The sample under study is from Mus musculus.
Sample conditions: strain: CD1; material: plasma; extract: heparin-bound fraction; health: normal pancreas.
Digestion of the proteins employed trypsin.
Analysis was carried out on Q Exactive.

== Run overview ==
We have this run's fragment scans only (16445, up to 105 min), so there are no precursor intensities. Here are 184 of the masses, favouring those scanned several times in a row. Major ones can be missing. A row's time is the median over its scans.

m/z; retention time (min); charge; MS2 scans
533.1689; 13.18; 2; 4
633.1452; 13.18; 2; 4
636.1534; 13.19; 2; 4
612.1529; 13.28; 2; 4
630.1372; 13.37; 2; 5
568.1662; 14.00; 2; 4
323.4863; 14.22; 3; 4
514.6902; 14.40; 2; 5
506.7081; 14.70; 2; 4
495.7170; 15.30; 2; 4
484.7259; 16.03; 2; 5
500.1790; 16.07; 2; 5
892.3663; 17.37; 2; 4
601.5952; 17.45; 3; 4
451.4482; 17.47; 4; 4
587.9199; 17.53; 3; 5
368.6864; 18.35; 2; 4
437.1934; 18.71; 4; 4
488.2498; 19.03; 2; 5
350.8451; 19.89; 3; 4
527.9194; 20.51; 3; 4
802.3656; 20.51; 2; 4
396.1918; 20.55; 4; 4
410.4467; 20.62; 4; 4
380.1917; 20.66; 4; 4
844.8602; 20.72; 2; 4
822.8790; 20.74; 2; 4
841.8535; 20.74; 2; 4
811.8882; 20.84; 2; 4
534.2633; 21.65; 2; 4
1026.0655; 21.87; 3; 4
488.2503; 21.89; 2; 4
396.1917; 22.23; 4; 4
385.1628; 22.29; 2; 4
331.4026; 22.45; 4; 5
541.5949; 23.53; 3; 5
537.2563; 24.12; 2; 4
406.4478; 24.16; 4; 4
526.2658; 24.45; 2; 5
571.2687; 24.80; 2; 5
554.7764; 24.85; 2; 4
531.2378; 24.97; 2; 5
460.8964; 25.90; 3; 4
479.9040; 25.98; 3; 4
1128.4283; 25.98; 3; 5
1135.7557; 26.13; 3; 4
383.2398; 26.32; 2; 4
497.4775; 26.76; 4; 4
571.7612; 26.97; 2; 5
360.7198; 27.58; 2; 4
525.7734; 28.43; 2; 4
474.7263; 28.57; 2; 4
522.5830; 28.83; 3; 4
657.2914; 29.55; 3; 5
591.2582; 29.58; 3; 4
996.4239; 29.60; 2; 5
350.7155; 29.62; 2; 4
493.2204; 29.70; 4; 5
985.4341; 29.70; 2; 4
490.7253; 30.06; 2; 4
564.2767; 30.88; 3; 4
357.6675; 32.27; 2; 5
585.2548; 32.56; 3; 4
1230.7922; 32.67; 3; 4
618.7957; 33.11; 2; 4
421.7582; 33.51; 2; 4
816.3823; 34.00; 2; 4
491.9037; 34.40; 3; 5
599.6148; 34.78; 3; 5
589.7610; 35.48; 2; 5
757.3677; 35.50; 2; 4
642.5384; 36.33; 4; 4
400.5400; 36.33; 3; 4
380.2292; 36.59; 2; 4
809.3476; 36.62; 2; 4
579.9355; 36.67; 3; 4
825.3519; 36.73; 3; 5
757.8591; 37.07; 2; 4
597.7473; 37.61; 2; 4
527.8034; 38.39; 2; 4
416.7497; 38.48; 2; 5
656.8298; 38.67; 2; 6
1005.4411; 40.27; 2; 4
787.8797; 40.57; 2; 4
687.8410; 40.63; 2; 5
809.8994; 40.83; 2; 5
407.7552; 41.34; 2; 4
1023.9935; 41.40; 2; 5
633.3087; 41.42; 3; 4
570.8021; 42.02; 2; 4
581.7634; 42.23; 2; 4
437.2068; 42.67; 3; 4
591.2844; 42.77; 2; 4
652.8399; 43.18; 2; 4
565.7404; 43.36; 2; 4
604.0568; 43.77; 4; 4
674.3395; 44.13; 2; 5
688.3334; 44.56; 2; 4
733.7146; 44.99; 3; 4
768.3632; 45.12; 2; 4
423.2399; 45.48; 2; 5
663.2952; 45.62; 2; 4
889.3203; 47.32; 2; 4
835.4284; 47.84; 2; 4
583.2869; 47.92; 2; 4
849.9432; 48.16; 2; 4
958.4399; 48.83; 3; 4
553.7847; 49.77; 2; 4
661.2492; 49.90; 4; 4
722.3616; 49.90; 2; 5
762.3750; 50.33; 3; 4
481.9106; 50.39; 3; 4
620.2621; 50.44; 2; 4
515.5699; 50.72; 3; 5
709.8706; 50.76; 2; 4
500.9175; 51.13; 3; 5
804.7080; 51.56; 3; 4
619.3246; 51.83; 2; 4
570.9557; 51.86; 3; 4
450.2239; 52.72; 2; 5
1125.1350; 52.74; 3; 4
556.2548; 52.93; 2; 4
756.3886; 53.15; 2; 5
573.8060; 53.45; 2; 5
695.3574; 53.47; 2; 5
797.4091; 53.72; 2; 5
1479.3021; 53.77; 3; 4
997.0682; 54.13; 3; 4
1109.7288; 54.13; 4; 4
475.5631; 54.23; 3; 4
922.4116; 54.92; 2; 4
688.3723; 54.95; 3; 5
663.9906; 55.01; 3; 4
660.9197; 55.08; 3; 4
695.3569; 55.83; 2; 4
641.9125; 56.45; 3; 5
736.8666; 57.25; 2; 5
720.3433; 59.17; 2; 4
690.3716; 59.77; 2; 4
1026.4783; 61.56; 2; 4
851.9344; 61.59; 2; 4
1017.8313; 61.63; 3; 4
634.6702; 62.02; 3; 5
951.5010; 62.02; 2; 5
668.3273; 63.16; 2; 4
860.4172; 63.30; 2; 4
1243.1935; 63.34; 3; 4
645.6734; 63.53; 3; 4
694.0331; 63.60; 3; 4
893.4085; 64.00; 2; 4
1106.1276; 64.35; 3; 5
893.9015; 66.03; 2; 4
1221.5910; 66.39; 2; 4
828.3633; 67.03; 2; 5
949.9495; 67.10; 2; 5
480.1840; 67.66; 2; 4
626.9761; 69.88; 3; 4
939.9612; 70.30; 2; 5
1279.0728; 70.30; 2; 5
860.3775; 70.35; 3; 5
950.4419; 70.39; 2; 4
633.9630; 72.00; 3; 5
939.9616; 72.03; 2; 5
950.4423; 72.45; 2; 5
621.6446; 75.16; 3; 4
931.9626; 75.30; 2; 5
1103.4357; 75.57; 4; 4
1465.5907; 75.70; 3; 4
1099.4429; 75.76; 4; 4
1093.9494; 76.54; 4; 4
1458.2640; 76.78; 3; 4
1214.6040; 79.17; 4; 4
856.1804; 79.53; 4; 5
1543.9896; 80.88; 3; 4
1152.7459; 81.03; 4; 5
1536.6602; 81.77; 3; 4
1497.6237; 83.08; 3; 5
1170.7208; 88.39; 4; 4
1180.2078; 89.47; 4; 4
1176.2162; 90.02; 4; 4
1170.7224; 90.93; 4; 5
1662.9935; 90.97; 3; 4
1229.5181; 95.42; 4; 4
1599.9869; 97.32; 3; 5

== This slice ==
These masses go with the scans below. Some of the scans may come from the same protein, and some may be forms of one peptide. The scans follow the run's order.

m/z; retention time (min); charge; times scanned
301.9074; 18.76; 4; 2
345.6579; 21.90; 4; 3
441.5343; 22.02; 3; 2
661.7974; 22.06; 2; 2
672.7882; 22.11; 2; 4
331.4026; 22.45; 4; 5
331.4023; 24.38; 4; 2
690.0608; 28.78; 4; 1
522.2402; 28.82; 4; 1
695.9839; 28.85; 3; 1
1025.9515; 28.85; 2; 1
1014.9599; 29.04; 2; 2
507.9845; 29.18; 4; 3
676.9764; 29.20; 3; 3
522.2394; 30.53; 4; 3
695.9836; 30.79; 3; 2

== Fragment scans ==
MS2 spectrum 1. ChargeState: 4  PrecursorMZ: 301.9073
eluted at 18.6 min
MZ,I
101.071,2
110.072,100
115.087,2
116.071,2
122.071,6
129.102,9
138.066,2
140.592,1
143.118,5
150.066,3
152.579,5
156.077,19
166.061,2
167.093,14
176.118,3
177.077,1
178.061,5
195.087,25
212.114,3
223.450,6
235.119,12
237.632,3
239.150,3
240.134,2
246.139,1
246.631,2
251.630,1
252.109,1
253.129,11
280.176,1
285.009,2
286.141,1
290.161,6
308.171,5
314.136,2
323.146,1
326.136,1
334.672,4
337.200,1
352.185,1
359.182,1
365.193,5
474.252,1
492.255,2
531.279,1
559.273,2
Peak labels: 156.077 y1; 253.129 y2; 352.185 y6^2; 195.087 b2; 308.171 b3; 365.193 b4; 251.630 b5^2; 559.273 b6; 138.066 y1-18; 235.119 y2-18; 492.255 y4-17; 246.631 y4-17^2; 177.077 b2-18; 290.161 b3-18; 167.093 a2; 280.176 a3; 337.200 a4; 531.279 a6; 252.109 int GHG; 323.146 int GHQ; 101.071 imm Q; 110.072 imm H
Best candidate: HGLGHGHQKPH
Match probability: 0.99

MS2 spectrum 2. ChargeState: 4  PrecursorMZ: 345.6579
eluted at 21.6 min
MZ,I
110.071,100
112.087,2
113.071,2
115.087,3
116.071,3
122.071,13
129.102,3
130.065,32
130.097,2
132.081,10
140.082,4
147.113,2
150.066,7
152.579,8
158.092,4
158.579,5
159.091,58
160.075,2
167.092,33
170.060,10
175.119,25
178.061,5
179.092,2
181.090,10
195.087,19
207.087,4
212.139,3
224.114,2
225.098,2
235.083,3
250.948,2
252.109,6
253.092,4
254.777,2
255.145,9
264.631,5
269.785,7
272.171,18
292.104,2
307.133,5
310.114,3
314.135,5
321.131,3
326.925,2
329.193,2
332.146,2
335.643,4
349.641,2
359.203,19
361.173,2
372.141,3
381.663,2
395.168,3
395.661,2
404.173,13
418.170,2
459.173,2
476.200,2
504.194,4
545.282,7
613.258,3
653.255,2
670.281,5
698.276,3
Peak labels: 175.119 y1; 272.171 y2; 359.203 y3; 545.282 y4; 195.087 b1; 252.109 b2; 504.194 b4; 321.131 b5^2; 698.276 b6; 349.641 b6^2; 418.170 b7^2; 158.092 y1-17; 255.145 y2-17; 264.631 y4-17^2; 167.092 a1; 224.114 a2; 361.173 a3; 476.200 a4; 670.281 a6; 225.098 int HD-28; 253.092 int HD; 310.114 int GHD; 332.146 int HGH; 110.071 imm H; 112.087 imm R-17; 159.091 imm W
Best candidate: [+57.0215]-HGHDHGHWSPR
Match probability: 0.30
Alternatives: H[+57.0215]GHDHGHWSPR, 0.20; HGHD[+57.0215]HGHWSPR, 0.10; HGHDH[+57.0215]GHWSPR, 0.05; another sequence or form, 0.35
The peaks do not settle the modification site.

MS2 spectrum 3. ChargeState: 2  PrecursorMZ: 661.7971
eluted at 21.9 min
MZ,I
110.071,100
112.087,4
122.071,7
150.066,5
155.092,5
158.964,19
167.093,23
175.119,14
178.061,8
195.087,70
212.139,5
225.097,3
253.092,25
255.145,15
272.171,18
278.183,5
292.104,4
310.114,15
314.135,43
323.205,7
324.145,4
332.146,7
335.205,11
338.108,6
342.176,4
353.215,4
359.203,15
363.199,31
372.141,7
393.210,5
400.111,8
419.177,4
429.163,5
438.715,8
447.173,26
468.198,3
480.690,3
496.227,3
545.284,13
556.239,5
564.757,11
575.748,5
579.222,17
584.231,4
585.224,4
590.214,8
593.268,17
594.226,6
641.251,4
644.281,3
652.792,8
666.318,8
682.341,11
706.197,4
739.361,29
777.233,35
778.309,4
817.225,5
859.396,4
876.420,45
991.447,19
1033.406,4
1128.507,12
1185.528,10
Peak labels: 175.119 y1; 272.171 y2; 359.203 y3; 545.284 y4; 682.341 y5; 739.361 y6; 876.420 y7; 438.715 y7^2; 991.447 y8; 496.227 y8^2; 1128.507 y9; 564.757 y9^2; 1185.528 y10; 593.268 y10^2; 195.087 b2; 332.146 b3; 447.173 b4; 584.231 b5; 641.251 b6; 778.309 b7; 255.145 y2-17; 342.176 y3-17; 859.396 y7-17; 556.239 y9-17^2; 314.135 b3-18; 429.163 b4-18; 1033.406 b9-18; 167.093 a2; 419.177 a4; 652.792 prec-18^2; 225.097 int HD-28; 253.092 int HD; 310.114 int GHD; 324.145 int HW; 468.198 int GHWS; 110.071 imm H; 112.087 imm R-17
Best candidate: HGHDHGHWSPR
Match probability: 0.99

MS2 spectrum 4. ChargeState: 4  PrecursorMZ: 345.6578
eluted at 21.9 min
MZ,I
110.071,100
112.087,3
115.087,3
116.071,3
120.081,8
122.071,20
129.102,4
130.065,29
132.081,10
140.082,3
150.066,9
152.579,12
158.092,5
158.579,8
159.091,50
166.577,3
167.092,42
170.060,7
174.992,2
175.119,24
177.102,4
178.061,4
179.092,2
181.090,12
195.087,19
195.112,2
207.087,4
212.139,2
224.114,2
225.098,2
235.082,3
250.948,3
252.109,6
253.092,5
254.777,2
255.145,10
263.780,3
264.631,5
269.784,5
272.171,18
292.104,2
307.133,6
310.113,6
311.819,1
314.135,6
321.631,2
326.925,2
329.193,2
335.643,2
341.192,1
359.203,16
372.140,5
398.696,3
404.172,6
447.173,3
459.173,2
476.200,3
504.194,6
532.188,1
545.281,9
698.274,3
Peak labels: no assignments
Best candidate: unassigned

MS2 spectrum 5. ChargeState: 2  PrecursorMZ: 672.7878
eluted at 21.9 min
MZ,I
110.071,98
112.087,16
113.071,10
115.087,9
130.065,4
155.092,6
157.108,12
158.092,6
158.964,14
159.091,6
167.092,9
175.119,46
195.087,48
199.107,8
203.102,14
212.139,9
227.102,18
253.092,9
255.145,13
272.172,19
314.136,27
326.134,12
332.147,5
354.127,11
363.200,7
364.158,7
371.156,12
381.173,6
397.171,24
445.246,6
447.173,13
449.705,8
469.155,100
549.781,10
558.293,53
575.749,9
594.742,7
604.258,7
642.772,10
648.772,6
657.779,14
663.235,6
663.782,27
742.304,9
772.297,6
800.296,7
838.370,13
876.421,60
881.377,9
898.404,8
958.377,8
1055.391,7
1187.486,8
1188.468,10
Peak labels: no assignments
Best candidate: no confident match

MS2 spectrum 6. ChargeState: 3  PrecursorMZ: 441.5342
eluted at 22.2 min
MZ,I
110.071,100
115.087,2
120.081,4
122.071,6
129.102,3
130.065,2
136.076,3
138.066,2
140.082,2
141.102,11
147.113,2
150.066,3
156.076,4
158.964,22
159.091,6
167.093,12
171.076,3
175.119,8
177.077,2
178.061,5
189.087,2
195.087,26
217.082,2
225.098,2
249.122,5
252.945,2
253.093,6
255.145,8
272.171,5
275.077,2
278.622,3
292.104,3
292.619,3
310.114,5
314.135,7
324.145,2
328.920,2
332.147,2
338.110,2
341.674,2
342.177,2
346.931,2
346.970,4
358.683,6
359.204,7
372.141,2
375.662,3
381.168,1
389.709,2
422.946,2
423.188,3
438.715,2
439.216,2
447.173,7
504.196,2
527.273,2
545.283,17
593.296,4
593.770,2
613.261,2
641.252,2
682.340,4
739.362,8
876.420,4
Same neutral mass as scan 3, at another charge and at about the same time. The peaks in common include that scan's y1, y2, y3, y4, y5, y6, y7 and y7^2.
Peak labels: 175.119 y1; 272.171 y2; 359.204 y3; 545.283 y4; 682.340 y5; 341.674 y5^2; 739.362 y6; 876.420 y7; 438.715 y7^2; 195.087 b2; 332.147 b3; 447.173 b4; 292.619 b5^2; 641.252 b6; 255.145 y2-17; 342.177 y3-17; 527.273 y4-18; 177.077 b2-18; 314.135 b3-18; 167.093 a2; 613.261 a6; 225.098 int HD-28; 253.093 int HD; 310.114 int GHD; 324.145 int HW; 381.168 int GHW; 110.071 imm H; 159.091 imm W; 439.216 y7^2+i
Best candidate: HGHDHGHWSPR
Match probability: 0.99

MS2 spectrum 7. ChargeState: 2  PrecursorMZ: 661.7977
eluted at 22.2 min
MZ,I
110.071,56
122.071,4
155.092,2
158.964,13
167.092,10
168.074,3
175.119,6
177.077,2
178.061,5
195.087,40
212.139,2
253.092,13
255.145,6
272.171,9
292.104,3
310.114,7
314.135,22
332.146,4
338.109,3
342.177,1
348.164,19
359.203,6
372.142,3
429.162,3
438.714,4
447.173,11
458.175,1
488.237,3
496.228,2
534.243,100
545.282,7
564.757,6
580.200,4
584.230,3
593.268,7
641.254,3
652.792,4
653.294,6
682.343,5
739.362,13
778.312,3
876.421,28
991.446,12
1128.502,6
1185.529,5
Same neutral mass as scan 6, in a different charge state and at about the same time. The peaks in common include scan 6's y1, y2, y3, y4, y5, y6, y7 and y7^2.
Peak labels: 175.119 y1; 272.171 y2; 359.203 y3; 545.282 y4; 682.343 y5; 739.362 y6; 876.421 y7; 438.714 y7^2; 991.446 y8; 496.228 y8^2; 1128.502 y9; 564.757 y9^2; 1185.529 y10; 593.268 y10^2; 195.087 b2; 332.146 b3; 447.173 b4; 584.230 b5; 641.254 b6; 778.312 b7; 255.145 y2-17; 342.177 y3-17; 177.077 b2-18; 314.135 b3-18; 429.162 b4-18; 167.092 a2; 652.792 prec-18^2; 253.092 int HD; 310.114 int GHD; 110.071 imm H; 653.294 prec-18^2+i
Best candidate: HGHDHGHWSPR
Match probability: 0.99

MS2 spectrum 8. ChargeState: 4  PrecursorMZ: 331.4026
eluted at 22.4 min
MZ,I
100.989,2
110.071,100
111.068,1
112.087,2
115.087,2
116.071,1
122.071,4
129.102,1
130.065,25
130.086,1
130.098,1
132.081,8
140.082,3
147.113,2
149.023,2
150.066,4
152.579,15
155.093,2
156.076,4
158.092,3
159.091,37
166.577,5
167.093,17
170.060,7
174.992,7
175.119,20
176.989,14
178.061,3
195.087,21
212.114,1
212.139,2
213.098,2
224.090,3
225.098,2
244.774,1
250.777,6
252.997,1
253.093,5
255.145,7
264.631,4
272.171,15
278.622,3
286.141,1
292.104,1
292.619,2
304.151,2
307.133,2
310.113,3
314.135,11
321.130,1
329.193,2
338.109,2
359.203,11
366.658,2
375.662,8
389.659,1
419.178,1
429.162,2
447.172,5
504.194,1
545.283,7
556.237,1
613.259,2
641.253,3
Same neutral mass as scan 7, in a different charge state and at about the same time. Recurring here: that scan's b2, b4, b6, y1, y2, y3 and y4.
Peak labels: 175.119 y1; 272.171 y2; 359.203 y3; 545.283 y4; 195.087 b2; 166.577 b3^2; 447.172 b4; 224.090 b4^2; 292.619 b5^2; 641.253 b6; 321.130 b6^2; 389.659 b7^2; 158.092 y1-17; 255.145 y2-17; 264.631 y4-17^2; 314.135 b3-18; 429.162 b4-18; 167.093 a2; 304.151 a3; 419.178 a4; 613.259 a6; 225.098 int HD-28; 253.093 int HD; 310.113 int GHD; 110.071 imm H; 112.087 imm R-17; 159.091 imm W
Best candidate: HGHDHGHWSPR
Match probability: 0.99

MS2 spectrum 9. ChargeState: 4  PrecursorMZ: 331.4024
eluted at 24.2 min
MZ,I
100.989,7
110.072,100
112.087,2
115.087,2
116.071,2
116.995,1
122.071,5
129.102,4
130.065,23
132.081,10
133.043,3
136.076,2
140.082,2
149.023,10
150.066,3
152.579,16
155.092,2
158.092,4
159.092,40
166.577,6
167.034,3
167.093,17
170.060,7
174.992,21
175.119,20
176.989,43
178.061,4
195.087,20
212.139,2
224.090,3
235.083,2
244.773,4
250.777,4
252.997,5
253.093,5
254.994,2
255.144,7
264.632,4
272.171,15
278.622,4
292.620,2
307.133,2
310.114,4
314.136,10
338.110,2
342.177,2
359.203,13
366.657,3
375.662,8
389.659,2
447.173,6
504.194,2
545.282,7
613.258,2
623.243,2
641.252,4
Same neutral mass as scan 6, in a different charge state, but 2 min later. The peaks in common include that scan's b2, b4, b5^2, b6, y1, y2, y3 and y4.
Peak labels: 175.119 y1; 272.171 y2; 359.203 y3; 545.282 y4; 195.087 b2; 166.577 b3^2; 447.173 b4; 224.090 b4^2; 292.620 b5^2; 641.252 b6; 389.659 b7^2; 158.092 y1-17; 255.144 y2-17; 342.177 y3-17; 264.632 y4-17^2; 314.136 b3-18; 623.243 b6-18; 167.093 a2; 613.258 a6; 253.093 int HD; 310.114 int GHD; 110.072 imm H; 112.087 imm R-17; 159.092 imm W
Best candidate: HGHDHGHWSPR
Match probability: 0.99

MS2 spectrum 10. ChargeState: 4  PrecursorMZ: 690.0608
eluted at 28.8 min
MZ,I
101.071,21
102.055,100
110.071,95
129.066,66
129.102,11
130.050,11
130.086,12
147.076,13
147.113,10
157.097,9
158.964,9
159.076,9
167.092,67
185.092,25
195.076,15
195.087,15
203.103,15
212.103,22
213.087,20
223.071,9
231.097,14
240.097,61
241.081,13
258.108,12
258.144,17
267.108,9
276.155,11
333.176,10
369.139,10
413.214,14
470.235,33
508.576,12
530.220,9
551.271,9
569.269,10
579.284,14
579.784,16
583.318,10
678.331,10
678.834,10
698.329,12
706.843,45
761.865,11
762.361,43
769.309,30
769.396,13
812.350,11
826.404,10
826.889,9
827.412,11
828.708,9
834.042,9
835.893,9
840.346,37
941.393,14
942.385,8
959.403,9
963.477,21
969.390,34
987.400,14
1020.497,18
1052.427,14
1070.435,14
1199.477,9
Peak labels: 147.113 y1; 276.155 y2; 470.235 y3; 583.318 y4; 769.396 y5; 963.477 y7; 1020.497 y8; 579.284 y9^2; 678.331 y11^2; 706.843 y12^2; 834.042 y21^3; 258.108 b2; 987.400 b8; 129.102 y1-18; 130.086 y1-17; 258.144 y2-18; 698.329 y12-17^2; 761.865 y13-18^2; 762.361 y13-17^2; 240.097 b2-18; 241.081 b2-17; 369.139 b3-18; 769.309 b6-18; 840.346 b7-18; 969.390 b8-18; 1070.435 b9-18; 1199.477 b10-18; 102.055 a1; 959.403 a8; 167.092 int HG-28; 195.087 int HG; 203.103 int ET-28; 213.087 int ET-18; 231.097 int ET; 530.220 int EERD; 551.271 int GWLH[+57.0215]; 101.071 imm Q; 110.071 imm H; 579.784 y9^2+i; 678.834 y11^2+i
Best candidate: EQEERDAETEQGPTHGHGWLH[+57.0215]EK
Match probability: 0.80
Alternatives: EQEERDAETEQGPTHGH[+57.0215]GWLHEK, 0.05; another sequence or form, 0.15
The peaks do not settle the modification site.

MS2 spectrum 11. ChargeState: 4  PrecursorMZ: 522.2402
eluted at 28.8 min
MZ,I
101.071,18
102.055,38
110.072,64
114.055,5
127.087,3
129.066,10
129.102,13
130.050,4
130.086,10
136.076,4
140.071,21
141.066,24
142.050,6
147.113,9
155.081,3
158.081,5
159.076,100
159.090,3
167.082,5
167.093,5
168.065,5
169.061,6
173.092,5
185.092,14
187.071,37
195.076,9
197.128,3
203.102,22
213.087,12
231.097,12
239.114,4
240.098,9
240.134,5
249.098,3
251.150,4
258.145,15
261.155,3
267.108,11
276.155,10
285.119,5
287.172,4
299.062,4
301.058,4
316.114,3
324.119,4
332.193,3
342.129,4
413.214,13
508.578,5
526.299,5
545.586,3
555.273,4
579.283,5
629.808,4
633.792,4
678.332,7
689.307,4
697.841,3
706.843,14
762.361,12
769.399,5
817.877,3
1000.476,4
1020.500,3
Peak labels: 147.113 y1; 276.155 y2; 413.214 y3; 526.299 y4; 769.399 y6; 1020.500 y8; 579.283 y9^2; 629.808 y10^2; 678.332 y11^2; 706.843 y12^2; 187.071 b2; 316.114 b3; 129.102 y1-18; 130.086 y1-17; 258.145 y2-18; 697.841 y12-18^2; 762.361 y13-17^2; 169.061 b2-18; 159.076 a2; 127.087 int GP-28; 155.081 int GP; 203.102 int ET-28; 213.087 int ET-18; 231.097 int ET; 239.114 int TH; 249.098 int HE-18; 251.150 int LH; 267.108 int HE; 101.071 imm Q; 102.055 imm E; 110.072 imm H; 159.090 imm W
Best candidate: DAETEQGPTHGH[+57.0215]GWLHEK
Match probability: 0.65
Alternatives: DAETEQGPTH[+57.0215]GHGWLHEK, 0.05; another sequence or form, 0.30
The peaks do not settle the modification site.

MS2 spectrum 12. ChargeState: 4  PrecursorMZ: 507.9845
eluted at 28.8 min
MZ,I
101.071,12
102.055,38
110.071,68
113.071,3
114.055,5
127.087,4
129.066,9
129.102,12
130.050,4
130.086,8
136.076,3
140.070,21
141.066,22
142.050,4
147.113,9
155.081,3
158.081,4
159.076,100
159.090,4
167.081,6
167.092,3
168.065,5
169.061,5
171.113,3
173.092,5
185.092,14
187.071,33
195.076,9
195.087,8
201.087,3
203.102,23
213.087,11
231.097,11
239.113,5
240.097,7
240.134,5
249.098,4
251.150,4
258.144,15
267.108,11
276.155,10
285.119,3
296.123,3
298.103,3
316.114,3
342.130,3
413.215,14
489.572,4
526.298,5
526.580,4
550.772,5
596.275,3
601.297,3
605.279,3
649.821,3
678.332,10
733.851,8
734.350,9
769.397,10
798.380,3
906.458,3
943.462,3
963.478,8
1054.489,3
Peak labels: 147.113 y1; 276.155 y2; 413.215 y3; 526.298 y4; 769.397 y6; 906.458 y7; 963.478 y8; 550.772 y9^2; 601.297 y10^2; 649.821 y11^2; 678.332 y12^2; 187.071 b2; 316.114 b3; 129.102 y1-18; 130.086 y1-17; 258.144 y2-18; 733.851 y13-17^2; 169.061 b2-18; 298.103 b3-18; 159.076 a2; 127.087 int GP-28; 155.081 int GP; 167.092 int HG-28; 173.092 int AE-28; 195.087 int HG; 201.087 int AE; 203.102 int ET-28; 213.087 int ET-18; 231.097 int ET; 239.113 int TH; 249.098 int HE-18; 251.150 int LH; 267.108 int HE; 101.071 imm Q; 102.055 imm E; 110.071 imm H; 159.090 imm W; 734.350 y13-17^2+i
Best candidate: DAETEQGPTHGHGWLHEK
Match probability: 0.99

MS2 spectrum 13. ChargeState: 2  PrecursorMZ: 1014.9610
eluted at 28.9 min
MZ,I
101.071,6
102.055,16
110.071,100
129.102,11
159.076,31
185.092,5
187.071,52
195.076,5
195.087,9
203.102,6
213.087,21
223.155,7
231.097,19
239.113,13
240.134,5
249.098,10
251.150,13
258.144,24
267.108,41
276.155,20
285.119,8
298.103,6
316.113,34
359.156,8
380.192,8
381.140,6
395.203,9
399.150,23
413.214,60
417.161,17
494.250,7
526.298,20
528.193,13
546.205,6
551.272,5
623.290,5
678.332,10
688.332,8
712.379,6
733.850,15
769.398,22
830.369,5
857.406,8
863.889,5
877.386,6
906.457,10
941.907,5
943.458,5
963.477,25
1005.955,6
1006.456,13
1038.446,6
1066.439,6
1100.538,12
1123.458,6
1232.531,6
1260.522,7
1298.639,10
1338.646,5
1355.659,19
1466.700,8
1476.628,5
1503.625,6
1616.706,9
Same neutral mass as scan 12, in a different charge state and at about the same time. Recurring here: that scan's b3, y2, y3, y4, y6, y7, y8 and y12^2.
Peak labels: 276.155 y2; 413.214 y3; 526.298 y4; 712.379 y5; 769.398 y6; 906.457 y7; 963.477 y8; 1100.538 y9; 1298.639 y11; 1355.659 y12; 678.332 y12^2; 857.406 y15^2; 187.071 b2; 316.113 b3; 417.161 b4; 546.205 b5; 1066.439 b10; 1123.458 b11; 1260.522 b12; 1503.625 b14; 1616.706 b15; 877.386 b16^2; 941.907 b17^2; 129.102 y1-18; 258.144 y2-18; 395.203 y3-18; 1466.700 y13-17; 733.850 y13-17^2; 298.103 b3-18; 399.150 b4-18; 528.193 b5-18; 159.076 a2; 1038.446 a10; 1232.531 a12; 1005.955 prec-18^2; 1006.456 prec-17^2; 195.087 int HG; 203.102 int ET-28; 213.087 int ET-18; 223.155 int LH-28; 231.097 int ET; 239.113 int TH; 249.098 int HE-18; 251.150 int LH; 267.108 int HE; 359.156 int TEQ; 380.192 int LHE; 494.250 int HGWL; 101.071 imm Q; 102.055 imm E; 110.071 imm H
Best candidate: DAETEQGPTHGHGWLHEK
Match probability: 0.99

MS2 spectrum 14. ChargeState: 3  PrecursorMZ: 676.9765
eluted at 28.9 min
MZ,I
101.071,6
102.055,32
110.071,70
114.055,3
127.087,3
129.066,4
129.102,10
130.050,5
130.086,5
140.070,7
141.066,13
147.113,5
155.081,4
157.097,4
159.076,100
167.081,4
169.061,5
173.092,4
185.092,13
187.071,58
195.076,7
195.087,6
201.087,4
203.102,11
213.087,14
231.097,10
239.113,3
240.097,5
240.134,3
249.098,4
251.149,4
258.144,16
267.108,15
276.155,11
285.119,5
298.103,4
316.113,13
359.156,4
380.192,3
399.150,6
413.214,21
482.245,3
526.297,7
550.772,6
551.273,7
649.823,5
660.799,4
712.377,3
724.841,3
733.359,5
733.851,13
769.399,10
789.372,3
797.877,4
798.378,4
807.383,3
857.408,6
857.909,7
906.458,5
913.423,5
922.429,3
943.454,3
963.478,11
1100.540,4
Same neutral mass as scan 13, in a different charge state and at about the same time. Shared peaks include scan 13's y3, y4, y5, y6, y7, y8, y9 and y15^2.
Peak labels: 147.113 y1; 276.155 y2; 413.214 y3; 526.297 y4; 712.377 y5; 769.399 y6; 906.458 y7; 963.478 y8; 482.245 y8^2; 1100.540 y9; 550.772 y9^2; 649.823 y11^2; 857.408 y15^2; 187.071 b2; 316.113 b3; 129.102 y1-18; 130.086 y1-17; 258.144 y2-18; 733.359 y13-18^2; 733.851 y13-17^2; 797.877 y14-18^2; 798.378 y14-17^2; 913.423 y16-17^2; 169.061 b2-18; 298.103 b3-18; 399.150 b4-18; 159.076 a2; 127.087 int GP-28; 155.081 int GP; 173.092 int AE-28; 195.087 int HG; 201.087 int AE; 203.102 int ET-28; 213.087 int ET-18; 231.097 int ET; 239.113 int TH; 249.098 int HE-18; 251.149 int LH; 267.108 int HE; 359.156 int TEQ; 380.192 int LHE; 101.071 imm Q; 102.055 imm E; 110.071 imm H; 551.273 y9^2+i; 857.909 y15^2+i
Best candidate: DAETEQGPTHGHGWLHEK
Match probability: 0.99

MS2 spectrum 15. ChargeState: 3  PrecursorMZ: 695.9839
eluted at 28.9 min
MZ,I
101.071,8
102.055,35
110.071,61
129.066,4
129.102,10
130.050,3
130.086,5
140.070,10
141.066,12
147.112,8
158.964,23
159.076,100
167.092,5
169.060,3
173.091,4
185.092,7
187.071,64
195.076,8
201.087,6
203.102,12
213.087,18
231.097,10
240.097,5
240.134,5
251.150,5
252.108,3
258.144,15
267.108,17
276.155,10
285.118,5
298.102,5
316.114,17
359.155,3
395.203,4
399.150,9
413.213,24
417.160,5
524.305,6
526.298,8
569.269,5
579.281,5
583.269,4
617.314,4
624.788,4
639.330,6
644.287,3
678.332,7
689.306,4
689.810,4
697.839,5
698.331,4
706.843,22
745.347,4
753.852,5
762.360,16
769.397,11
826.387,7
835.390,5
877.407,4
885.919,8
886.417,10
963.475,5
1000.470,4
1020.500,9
Compared with scan 12, this peptide measures about 57.02 Da heavier. The peaks in common include scan 12's b2, b3, y1, y2, y3, y4 and y6. Shifted by that mass, divided by the ion's charge: that scan's y7 to 963.475, y8 to 1020.500, y9^2 to 579.281, y11^2 to 678.332, y12^2 to 706.843.
Peak labels: 147.112 y1; 276.155 y2; 413.213 y3; 526.298 y4; 769.397 y6; 963.475 y7; 1020.500 y8; 579.281 y9^2; 678.332 y11^2; 706.843 y12^2; 835.390 y14^2; 885.919 y15^2; 187.071 b2; 316.114 b3; 417.160 b4; 129.102 y1-18; 130.086 y1-17; 258.144 y2-18; 395.203 y3-18; 697.839 y12-18^2; 698.331 y12-17^2; 762.360 y13-17^2; 826.387 y14-18^2; 877.407 y15-17^2; 169.060 b2-18; 298.102 b3-18; 399.150 b4-18; 159.076 a2; 173.091 int AE-28; 201.087 int AE; 203.102 int ET-28; 213.087 int ET-18; 231.097 int ET; 251.150 int LH; 252.108 int GH[+57.0215]; 267.108 int HE; 359.155 int TEQ; 644.287 int PTHGH[+57.0215]G; 101.071 imm Q; 102.055 imm E; 110.071 imm H; 886.417 y15^2+i
Best candidate: DAETEQGPTHGH[+57.0215]GWLHEK
Match probability: 0.70
Alternatives: another sequence or form, 0.30

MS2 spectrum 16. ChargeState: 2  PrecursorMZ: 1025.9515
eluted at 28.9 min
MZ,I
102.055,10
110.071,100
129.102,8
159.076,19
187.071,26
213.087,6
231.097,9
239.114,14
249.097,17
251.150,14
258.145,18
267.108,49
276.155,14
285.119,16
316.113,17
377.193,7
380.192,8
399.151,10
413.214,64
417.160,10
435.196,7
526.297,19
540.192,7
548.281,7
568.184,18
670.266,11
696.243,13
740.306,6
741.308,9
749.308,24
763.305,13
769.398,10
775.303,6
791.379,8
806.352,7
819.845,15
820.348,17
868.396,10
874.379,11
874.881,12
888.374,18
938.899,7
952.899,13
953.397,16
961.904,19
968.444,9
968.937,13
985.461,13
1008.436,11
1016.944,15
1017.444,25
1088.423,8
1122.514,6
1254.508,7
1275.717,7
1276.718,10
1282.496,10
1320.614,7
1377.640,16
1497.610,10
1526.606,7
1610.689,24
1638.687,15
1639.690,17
Compared with scan 12, the neutral mass is about 21.98 Da heavier. Shared peaks include scan 12's b2, b3, y2, y3, y4 and y6.
Peak labels: 276.155 y2; 413.214 y3; 526.297 y4; 769.398 y6; 868.396 y15^2; 968.444 y17^2; 187.071 b2; 316.113 b3; 417.160 b4; 568.184 b5; 696.243 b6; 1088.423 b10; 1282.496 b12; 670.266 b13^2; 763.305 b14^2; 1638.687 b15; 819.845 b15^2; 888.374 b16^2; 952.899 b17^2; 129.102 y1-18; 258.145 y2-18; 399.151 b4-18; 159.076 a2; 540.192 a5; 1254.508 a12; 1610.689 a15; 1016.944 prec-18^2; 1017.444 prec-17^2; 213.087 int ET-18; 231.097 int ET; 239.114 int TH; 249.097 int HE-18; 251.150 int LH; 267.108 int HE; 380.192 int LHE; 102.055 imm E; 110.071 imm H; 820.348 b15^2+i; 953.397 b17^2+i; 968.937 y17^2+i; 1639.690 b15+i
Best candidate: DAETEQGPTHGHGWLHEK, carrying a sodium ion in place of a proton (+21.982 Da) at an undetermined site
Match probability: 0.90

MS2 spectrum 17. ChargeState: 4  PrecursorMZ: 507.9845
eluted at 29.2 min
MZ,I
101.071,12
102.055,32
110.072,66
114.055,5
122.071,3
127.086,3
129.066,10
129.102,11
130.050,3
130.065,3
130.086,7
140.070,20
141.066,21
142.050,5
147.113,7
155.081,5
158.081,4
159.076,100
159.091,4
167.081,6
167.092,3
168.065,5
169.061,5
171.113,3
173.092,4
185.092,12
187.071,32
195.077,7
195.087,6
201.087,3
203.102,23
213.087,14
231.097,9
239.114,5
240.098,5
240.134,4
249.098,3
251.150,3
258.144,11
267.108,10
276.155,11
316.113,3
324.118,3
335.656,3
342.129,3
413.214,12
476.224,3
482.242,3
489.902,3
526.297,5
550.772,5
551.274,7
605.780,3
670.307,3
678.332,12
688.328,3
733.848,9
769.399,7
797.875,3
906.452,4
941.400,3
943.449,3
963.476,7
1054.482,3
Same precursor as scan 12 and at about the same time. The peaks in common include scan 12's y2, y3, y4, y6, y7, y8, y9^2 and y12^2.
Peak labels: 147.113 y1; 276.155 y2; 413.214 y3; 526.297 y4; 769.399 y6; 906.452 y7; 963.476 y8; 482.242 y8^2; 550.772 y9^2; 678.332 y12^2; 187.071 b2; 316.113 b3; 129.102 y1-18; 130.086 y1-17; 258.144 y2-18; 733.848 y13-17^2; 797.875 y14-18^2; 169.061 b2-18; 159.076 a2; 127.086 int GP-28; 155.081 int GP; 167.092 int HG-28; 173.092 int AE-28; 195.087 int HG; 201.087 int AE; 203.102 int ET-28; 213.087 int ET-18; 231.097 int ET; 239.114 int TH; 249.098 int HE-18; 251.150 int LH; 267.108 int HE; 101.071 imm Q; 102.055 imm E; 110.072 imm H; 159.091 imm W; 551.274 y9^2+i
Best candidate: DAETEQGPTHGHGWLHEK
Match probability: 0.99

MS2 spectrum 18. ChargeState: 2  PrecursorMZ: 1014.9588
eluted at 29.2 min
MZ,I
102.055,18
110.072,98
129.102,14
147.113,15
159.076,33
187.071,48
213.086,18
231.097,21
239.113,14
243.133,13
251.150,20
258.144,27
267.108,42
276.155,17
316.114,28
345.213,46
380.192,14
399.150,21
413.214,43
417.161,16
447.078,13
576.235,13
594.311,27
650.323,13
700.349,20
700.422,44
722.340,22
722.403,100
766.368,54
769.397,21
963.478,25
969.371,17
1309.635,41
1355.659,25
The same precursor as scan 13 and at about the same time. Recurring here: scan 13's b2, b3, b4, y2, y3, y6, y8 and y12.
Peak labels: 147.113 y1; 276.155 y2; 413.214 y3; 769.397 y6; 963.478 y8; 1355.659 y12; 187.071 b2; 316.114 b3; 417.161 b4; 129.102 y1-18; 258.144 y2-18; 399.150 b4-18; 159.076 a2; 213.086 int ET-18; 231.097 int ET; 239.113 int TH; 251.150 int LH; 267.108 int HE; 380.192 int LHE; 102.055 imm E; 110.072 imm H
Best candidate: DAETEQGPTHGHGWLHEK
Match probability: 0.99

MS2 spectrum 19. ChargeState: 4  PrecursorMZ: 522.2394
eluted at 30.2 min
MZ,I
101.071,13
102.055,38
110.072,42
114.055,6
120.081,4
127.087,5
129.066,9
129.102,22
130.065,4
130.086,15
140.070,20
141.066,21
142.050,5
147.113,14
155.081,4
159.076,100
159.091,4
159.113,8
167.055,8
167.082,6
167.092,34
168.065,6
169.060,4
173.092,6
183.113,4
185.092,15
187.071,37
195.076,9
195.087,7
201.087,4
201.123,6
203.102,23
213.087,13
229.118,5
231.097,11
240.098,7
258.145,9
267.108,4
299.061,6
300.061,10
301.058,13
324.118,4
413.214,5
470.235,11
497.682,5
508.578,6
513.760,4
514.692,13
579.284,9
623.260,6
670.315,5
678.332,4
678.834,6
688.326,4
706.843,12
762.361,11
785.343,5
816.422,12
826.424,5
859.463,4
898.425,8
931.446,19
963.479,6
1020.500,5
Compared with scan 12, this peptide measures about 57.02 Da heavier. The peaks in common include that scan's b2 and y1. Moved by the same mass, divided by the ion's charge: scan 12's y3 to 470.235, y6 to 826.424, y7 to 963.479, y8 to 1020.500, y9^2 to 579.284.
Peak labels: 147.113 y1; 470.235 y3; 826.424 y6; 963.479 y7; 1020.500 y8; 579.284 y9^2; 678.332 y11^2; 706.843 y12^2; 187.071 b2; 129.102 y1-18; 130.086 y1-17; 258.145 y2-18; 762.361 y13-17^2; 169.060 b2-18; 159.076 a2; 101.071 imm Q; 102.055 imm E; 110.072 imm H; 159.091 imm W; 678.834 y11^2+i
Best candidate: DAETEQGPTHGHGWLH[+57.0215]EK
Match probability: 0.65
Alternatives: another sequence or form, 0.35

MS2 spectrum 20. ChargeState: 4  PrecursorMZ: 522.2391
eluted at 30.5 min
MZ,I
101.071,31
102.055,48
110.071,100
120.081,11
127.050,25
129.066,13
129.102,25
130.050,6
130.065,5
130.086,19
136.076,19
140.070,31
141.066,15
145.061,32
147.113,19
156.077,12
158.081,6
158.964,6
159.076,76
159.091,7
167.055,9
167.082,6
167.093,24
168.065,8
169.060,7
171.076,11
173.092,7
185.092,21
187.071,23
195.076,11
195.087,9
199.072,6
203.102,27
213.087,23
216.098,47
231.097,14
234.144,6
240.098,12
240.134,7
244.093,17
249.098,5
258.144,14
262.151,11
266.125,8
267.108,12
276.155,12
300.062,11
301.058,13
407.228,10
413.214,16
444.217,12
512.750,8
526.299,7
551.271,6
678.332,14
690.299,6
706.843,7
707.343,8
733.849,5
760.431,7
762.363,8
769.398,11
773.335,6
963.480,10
Peak labels: 147.113 y1; 276.155 y2; 413.214 y3; 526.299 y4; 769.398 y6; 963.480 y8; 678.332 y11^2; 706.843 y12^2; 187.071 b2; 129.102 y1-18; 130.086 y1-17; 258.144 y2-18; 762.363 y13-17^2; 169.060 b2-18; 159.076 a2; 101.071 imm Q; 102.055 imm E; 110.071 imm H; 159.091 imm W; 707.343 y12^2+i
Best candidate: DAETEQGPTH[+57.0215]GHGWLHEK
Match probability: 0.20
Alternatives: DAETEQGPTHGH[+57.0215]GWLHEK, 0.10; another sequence or form, 0.70
The peaks do not settle the modification site.

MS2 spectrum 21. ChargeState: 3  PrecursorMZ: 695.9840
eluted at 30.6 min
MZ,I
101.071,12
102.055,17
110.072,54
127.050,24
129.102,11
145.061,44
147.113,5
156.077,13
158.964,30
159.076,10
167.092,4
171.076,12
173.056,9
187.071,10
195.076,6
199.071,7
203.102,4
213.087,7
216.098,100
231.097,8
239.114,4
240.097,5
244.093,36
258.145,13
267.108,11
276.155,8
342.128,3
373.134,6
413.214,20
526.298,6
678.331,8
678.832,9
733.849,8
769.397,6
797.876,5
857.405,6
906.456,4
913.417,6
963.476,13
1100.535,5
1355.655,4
Against scan 12, the neutral mass is about 57.02 Da heavier. The peaks in common include that scan's y1, y2, y3, y4, y6, y7, y8 and y12^2. Shifted by that mass: that scan's b2 to 244.093, b3 to 373.134.
Peak labels: 147.113 y1; 276.155 y2; 413.214 y3; 526.298 y4; 769.397 y6; 906.456 y7; 963.476 y8; 1100.535 y9; 1355.655 y12; 678.331 y12^2; 857.405 y15^2; 173.056 b1; 244.093 b2; 373.134 b3; 129.102 y1-18; 258.145 y2-18; 733.849 y13-17^2; 797.876 y14-18^2; 913.417 y16-17^2; 145.061 a1; 216.098 a2; 203.102 int ET-28; 213.087 int ET-18; 231.097 int ET; 239.114 int TH; 267.108 int HE; 101.071 imm Q; 102.055 imm E; 110.072 imm H; 678.832 y12^2+i
Best candidate: [+57.0215]-DAETEQGPTHGHGWLHEK
Match probability: 0.85
Alternatives: another sequence or form, 0.15

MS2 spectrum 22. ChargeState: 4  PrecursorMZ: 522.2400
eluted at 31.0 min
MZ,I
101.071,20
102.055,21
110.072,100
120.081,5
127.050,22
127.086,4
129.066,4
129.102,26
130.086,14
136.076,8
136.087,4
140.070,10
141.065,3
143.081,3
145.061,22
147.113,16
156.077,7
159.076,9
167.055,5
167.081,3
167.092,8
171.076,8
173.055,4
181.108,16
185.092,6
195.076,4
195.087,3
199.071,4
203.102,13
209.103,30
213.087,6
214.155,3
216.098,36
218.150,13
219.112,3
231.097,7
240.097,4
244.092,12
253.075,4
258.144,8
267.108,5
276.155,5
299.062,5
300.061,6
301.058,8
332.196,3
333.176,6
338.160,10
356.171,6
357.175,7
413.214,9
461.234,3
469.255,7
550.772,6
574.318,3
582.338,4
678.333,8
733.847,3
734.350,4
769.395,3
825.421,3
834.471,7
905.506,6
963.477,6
Same neutral mass as scan 21, at another charge and at about the same time. The peaks in common include that scan's b1, b2, y1, y2, y3, y6, y8 and y12^2.
Peak labels: 147.113 y1; 276.155 y2; 413.214 y3; 769.395 y6; 963.477 y8; 550.772 y9^2; 678.333 y12^2; 173.055 b1; 244.092 b2; 129.102 y1-18; 130.086 y1-17; 258.144 y2-18; 733.847 y13-17^2; 145.061 a1; 216.098 a2; 101.071 imm Q; 102.055 imm E; 110.072 imm H; 734.350 y13-17^2+i
Best candidate: [+57.0215]-DAETEQGPTHGHGWLHEK
Match probability: 0.85
Alternatives: another sequence or form, 0.15

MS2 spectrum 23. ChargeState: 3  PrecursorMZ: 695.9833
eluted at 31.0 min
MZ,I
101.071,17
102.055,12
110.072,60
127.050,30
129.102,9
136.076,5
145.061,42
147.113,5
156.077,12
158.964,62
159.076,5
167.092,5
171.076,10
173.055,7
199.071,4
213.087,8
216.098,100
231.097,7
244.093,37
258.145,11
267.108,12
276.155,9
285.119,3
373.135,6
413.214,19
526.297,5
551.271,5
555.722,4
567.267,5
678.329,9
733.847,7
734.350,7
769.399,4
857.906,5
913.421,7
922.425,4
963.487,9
The same precursor as scan 21 and at about the same time. The peaks in common include scan 21's b3, y1, y2, y3, y4, y6, y8 and y12^2.
Peak labels: 147.113 y1; 276.155 y2; 413.214 y3; 526.297 y4; 769.399 y6; 963.487 y8; 678.329 y12^2; 173.055 b1; 244.093 b2; 373.135 b3; 129.102 y1-18; 258.145 y2-18; 733.847 y13-17^2; 913.421 y16-17^2; 145.061 a1; 216.098 a2; 213.087 int ET-18; 231.097 int ET; 267.108 int HE; 101.071 imm Q; 102.055 imm E; 110.072 imm H; 734.350 y13-17^2+i
Best candidate: [+57.0215]-DAETEQGPTHGHGWLHEK
Match probability: 0.85
Alternatives: another sequence or form, 0.15

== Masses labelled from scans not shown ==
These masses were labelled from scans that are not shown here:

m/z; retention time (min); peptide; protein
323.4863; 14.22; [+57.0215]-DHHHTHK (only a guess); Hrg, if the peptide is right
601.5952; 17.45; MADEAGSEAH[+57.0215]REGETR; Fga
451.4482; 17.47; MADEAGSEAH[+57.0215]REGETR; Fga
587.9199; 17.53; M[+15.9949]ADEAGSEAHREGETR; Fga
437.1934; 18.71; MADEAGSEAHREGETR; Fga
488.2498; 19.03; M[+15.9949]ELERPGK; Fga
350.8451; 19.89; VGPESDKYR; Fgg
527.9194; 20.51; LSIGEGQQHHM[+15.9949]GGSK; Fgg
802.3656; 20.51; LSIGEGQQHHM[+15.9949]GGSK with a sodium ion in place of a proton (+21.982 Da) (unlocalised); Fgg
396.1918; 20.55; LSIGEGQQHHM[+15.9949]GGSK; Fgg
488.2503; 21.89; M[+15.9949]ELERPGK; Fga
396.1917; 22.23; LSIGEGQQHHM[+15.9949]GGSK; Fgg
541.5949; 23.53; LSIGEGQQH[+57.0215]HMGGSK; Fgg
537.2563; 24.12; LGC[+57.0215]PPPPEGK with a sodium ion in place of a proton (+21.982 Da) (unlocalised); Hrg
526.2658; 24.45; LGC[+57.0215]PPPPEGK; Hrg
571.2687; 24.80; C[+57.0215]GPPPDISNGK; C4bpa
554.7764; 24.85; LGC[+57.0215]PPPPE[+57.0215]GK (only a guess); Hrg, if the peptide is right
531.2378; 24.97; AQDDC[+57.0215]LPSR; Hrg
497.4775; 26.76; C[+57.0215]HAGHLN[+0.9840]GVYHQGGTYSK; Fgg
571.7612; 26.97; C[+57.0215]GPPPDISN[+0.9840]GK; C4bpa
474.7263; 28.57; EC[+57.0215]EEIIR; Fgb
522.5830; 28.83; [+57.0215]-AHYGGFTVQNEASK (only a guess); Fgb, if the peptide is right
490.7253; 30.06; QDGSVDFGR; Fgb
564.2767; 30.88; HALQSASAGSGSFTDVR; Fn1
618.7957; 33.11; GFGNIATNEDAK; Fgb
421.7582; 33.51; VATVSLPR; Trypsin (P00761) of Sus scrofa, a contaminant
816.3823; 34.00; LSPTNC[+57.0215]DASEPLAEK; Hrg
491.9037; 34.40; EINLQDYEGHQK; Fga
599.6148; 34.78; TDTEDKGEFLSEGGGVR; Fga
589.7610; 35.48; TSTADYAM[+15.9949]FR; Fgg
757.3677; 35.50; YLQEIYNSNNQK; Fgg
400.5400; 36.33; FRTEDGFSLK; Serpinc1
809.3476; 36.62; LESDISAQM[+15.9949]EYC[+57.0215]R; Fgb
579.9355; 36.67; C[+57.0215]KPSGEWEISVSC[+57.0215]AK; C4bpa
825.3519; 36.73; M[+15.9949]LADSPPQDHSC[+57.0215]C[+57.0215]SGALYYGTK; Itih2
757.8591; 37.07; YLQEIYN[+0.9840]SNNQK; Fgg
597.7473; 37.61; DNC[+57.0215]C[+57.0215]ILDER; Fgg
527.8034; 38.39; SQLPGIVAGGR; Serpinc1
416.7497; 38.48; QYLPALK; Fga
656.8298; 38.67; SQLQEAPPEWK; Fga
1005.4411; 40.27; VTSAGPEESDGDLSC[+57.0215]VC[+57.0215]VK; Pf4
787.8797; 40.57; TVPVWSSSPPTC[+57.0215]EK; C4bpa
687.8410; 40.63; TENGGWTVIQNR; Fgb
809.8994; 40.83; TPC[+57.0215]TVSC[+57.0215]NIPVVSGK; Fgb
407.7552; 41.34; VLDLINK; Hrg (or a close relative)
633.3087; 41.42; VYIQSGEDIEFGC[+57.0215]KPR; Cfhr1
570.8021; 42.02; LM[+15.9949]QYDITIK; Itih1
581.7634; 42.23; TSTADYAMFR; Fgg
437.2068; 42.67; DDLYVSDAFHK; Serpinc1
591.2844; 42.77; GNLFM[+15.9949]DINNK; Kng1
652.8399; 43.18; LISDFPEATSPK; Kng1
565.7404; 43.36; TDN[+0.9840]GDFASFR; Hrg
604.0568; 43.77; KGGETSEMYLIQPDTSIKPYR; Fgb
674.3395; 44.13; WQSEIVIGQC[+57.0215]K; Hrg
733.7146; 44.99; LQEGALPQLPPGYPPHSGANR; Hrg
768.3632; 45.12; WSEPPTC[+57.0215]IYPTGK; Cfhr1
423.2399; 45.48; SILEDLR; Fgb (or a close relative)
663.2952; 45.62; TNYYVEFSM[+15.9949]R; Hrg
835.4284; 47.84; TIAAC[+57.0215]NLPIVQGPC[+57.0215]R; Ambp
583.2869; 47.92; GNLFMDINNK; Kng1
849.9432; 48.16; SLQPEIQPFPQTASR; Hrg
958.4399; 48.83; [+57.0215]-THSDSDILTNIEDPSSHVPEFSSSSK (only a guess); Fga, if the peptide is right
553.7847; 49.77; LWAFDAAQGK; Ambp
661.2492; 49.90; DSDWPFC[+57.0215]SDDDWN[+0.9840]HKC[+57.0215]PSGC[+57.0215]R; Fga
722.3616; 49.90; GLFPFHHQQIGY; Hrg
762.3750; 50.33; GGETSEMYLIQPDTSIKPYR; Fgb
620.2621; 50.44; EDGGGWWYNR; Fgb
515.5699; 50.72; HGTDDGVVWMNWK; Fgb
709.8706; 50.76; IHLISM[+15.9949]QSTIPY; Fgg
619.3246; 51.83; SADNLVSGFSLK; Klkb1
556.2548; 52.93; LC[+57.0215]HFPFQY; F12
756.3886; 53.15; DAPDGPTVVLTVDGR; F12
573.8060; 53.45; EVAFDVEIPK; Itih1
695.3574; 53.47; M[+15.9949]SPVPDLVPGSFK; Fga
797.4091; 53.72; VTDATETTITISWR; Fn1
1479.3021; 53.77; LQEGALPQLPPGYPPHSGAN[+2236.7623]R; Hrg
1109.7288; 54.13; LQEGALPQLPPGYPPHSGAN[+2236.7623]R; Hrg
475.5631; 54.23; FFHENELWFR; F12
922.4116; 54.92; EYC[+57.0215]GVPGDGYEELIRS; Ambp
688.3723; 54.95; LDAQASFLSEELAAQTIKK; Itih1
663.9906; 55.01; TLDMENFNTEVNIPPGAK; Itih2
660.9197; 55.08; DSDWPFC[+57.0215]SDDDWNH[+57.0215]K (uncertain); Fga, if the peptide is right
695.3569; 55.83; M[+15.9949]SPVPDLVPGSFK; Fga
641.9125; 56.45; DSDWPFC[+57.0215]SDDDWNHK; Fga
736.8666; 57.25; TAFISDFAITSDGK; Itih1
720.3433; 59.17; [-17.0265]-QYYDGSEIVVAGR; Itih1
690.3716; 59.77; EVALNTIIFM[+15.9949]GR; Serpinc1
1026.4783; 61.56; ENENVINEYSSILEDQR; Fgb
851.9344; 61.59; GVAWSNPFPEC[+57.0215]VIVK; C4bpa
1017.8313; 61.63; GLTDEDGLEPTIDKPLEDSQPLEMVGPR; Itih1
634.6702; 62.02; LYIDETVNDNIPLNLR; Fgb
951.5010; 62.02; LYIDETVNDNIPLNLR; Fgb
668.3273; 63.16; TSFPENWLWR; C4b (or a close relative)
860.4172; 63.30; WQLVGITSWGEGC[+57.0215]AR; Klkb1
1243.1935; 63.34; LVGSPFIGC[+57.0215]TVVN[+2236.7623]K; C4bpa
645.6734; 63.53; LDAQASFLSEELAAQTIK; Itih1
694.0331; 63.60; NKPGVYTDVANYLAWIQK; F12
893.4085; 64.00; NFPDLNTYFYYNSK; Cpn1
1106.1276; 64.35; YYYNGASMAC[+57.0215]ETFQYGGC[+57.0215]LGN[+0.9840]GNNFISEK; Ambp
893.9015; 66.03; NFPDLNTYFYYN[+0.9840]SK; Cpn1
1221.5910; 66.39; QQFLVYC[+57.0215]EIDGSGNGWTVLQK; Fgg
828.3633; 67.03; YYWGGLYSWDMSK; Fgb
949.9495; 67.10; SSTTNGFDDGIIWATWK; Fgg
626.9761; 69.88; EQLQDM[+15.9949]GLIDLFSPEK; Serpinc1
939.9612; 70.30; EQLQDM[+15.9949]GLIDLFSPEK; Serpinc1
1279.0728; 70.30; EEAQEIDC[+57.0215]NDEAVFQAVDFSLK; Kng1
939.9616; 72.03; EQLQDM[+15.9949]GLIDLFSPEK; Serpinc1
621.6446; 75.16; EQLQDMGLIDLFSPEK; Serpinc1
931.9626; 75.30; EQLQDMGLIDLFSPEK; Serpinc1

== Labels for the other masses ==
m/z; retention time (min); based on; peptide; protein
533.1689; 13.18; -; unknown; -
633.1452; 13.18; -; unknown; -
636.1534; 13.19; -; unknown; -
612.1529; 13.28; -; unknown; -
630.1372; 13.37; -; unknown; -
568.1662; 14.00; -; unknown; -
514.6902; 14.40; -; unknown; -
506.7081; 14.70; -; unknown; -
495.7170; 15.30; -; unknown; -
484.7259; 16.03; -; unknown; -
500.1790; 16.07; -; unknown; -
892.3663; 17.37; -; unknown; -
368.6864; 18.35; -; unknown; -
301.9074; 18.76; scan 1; HGLGHGHQKPH; Kng1
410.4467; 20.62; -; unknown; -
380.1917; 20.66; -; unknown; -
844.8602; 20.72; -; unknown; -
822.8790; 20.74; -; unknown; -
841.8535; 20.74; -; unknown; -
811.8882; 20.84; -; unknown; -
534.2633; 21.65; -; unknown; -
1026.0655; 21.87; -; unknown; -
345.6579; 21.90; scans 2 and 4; [+57.0215]-HGHDHGHWSPR (only a guess); Kng1, if the peptide is right
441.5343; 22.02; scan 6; HGHDHGHWSPR; Kng1
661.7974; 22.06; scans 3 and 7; HGHDHGHWSPR; Kng1
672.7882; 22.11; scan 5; unknown; -
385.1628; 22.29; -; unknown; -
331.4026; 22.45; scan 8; HGHDHGHWSPR; Kng1
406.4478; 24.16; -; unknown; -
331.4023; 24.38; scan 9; HGHDHGHWSPR; Kng1
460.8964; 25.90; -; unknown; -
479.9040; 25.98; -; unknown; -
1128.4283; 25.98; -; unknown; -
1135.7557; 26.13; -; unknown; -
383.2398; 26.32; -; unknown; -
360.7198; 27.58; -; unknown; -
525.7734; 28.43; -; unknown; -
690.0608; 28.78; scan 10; EQEERDAETEQGPTHGHGWLH[+57.0215]EK (site uncertain); Kng1
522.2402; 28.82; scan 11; DAETEQGPTHGH[+57.0215]GWLHEK (uncertain); Kng1, if the peptide is right
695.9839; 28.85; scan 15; DAETEQGPTHGH[+57.0215]GWLHEK (uncertain); Kng1, if the peptide is right
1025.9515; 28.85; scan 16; DAETEQGPTHGHGWLHEK with a sodium ion in place of a proton (+21.982 Da); the site is not settled; Kng1
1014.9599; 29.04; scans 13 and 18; DAETEQGPTHGHGWLHEK; Kng1
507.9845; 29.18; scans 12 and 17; DAETEQGPTHGHGWLHEK; Kng1
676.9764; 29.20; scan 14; DAETEQGPTHGHGWLHEK; Kng1
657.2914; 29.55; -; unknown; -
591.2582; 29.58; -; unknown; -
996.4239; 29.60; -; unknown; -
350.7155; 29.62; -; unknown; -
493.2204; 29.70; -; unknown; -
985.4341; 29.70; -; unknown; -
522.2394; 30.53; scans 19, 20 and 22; [+57.0215]-DAETEQGPTHGHGWLHEK; Kng1
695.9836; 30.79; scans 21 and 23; [+57.0215]-DAETEQGPTHGHGWLHEK; Kng1
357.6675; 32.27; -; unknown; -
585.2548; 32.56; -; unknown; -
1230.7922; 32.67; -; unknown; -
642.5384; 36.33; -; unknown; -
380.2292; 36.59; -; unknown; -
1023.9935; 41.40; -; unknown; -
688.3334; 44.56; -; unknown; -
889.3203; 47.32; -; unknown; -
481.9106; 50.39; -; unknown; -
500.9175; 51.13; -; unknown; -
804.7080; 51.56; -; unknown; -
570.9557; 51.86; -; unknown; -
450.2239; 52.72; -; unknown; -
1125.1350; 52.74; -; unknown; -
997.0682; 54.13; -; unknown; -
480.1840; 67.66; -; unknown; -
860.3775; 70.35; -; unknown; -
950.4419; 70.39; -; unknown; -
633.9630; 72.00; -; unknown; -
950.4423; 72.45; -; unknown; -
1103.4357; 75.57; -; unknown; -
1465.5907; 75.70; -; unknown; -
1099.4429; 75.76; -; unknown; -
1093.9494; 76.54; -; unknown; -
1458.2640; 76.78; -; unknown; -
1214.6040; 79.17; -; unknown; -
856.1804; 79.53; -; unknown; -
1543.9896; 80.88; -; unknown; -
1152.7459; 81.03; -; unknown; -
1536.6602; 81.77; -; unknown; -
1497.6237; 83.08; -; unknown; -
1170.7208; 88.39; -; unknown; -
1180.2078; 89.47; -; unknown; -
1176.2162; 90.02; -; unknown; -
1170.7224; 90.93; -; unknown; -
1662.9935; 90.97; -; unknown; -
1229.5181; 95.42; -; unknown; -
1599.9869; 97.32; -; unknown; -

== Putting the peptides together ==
- Scans 1, 3, 6, 7, 8, 9, 10, 12, 13, 14, 16, 17, 18, 21, 22 and 23: 4 peptides of Kininogen-1 (Kng1, O08677). These scans cover residues 409-431, 444-454 and 456-466 of its 661 residues. Scans 2, 11, 15, 19 and 20 may belong here too.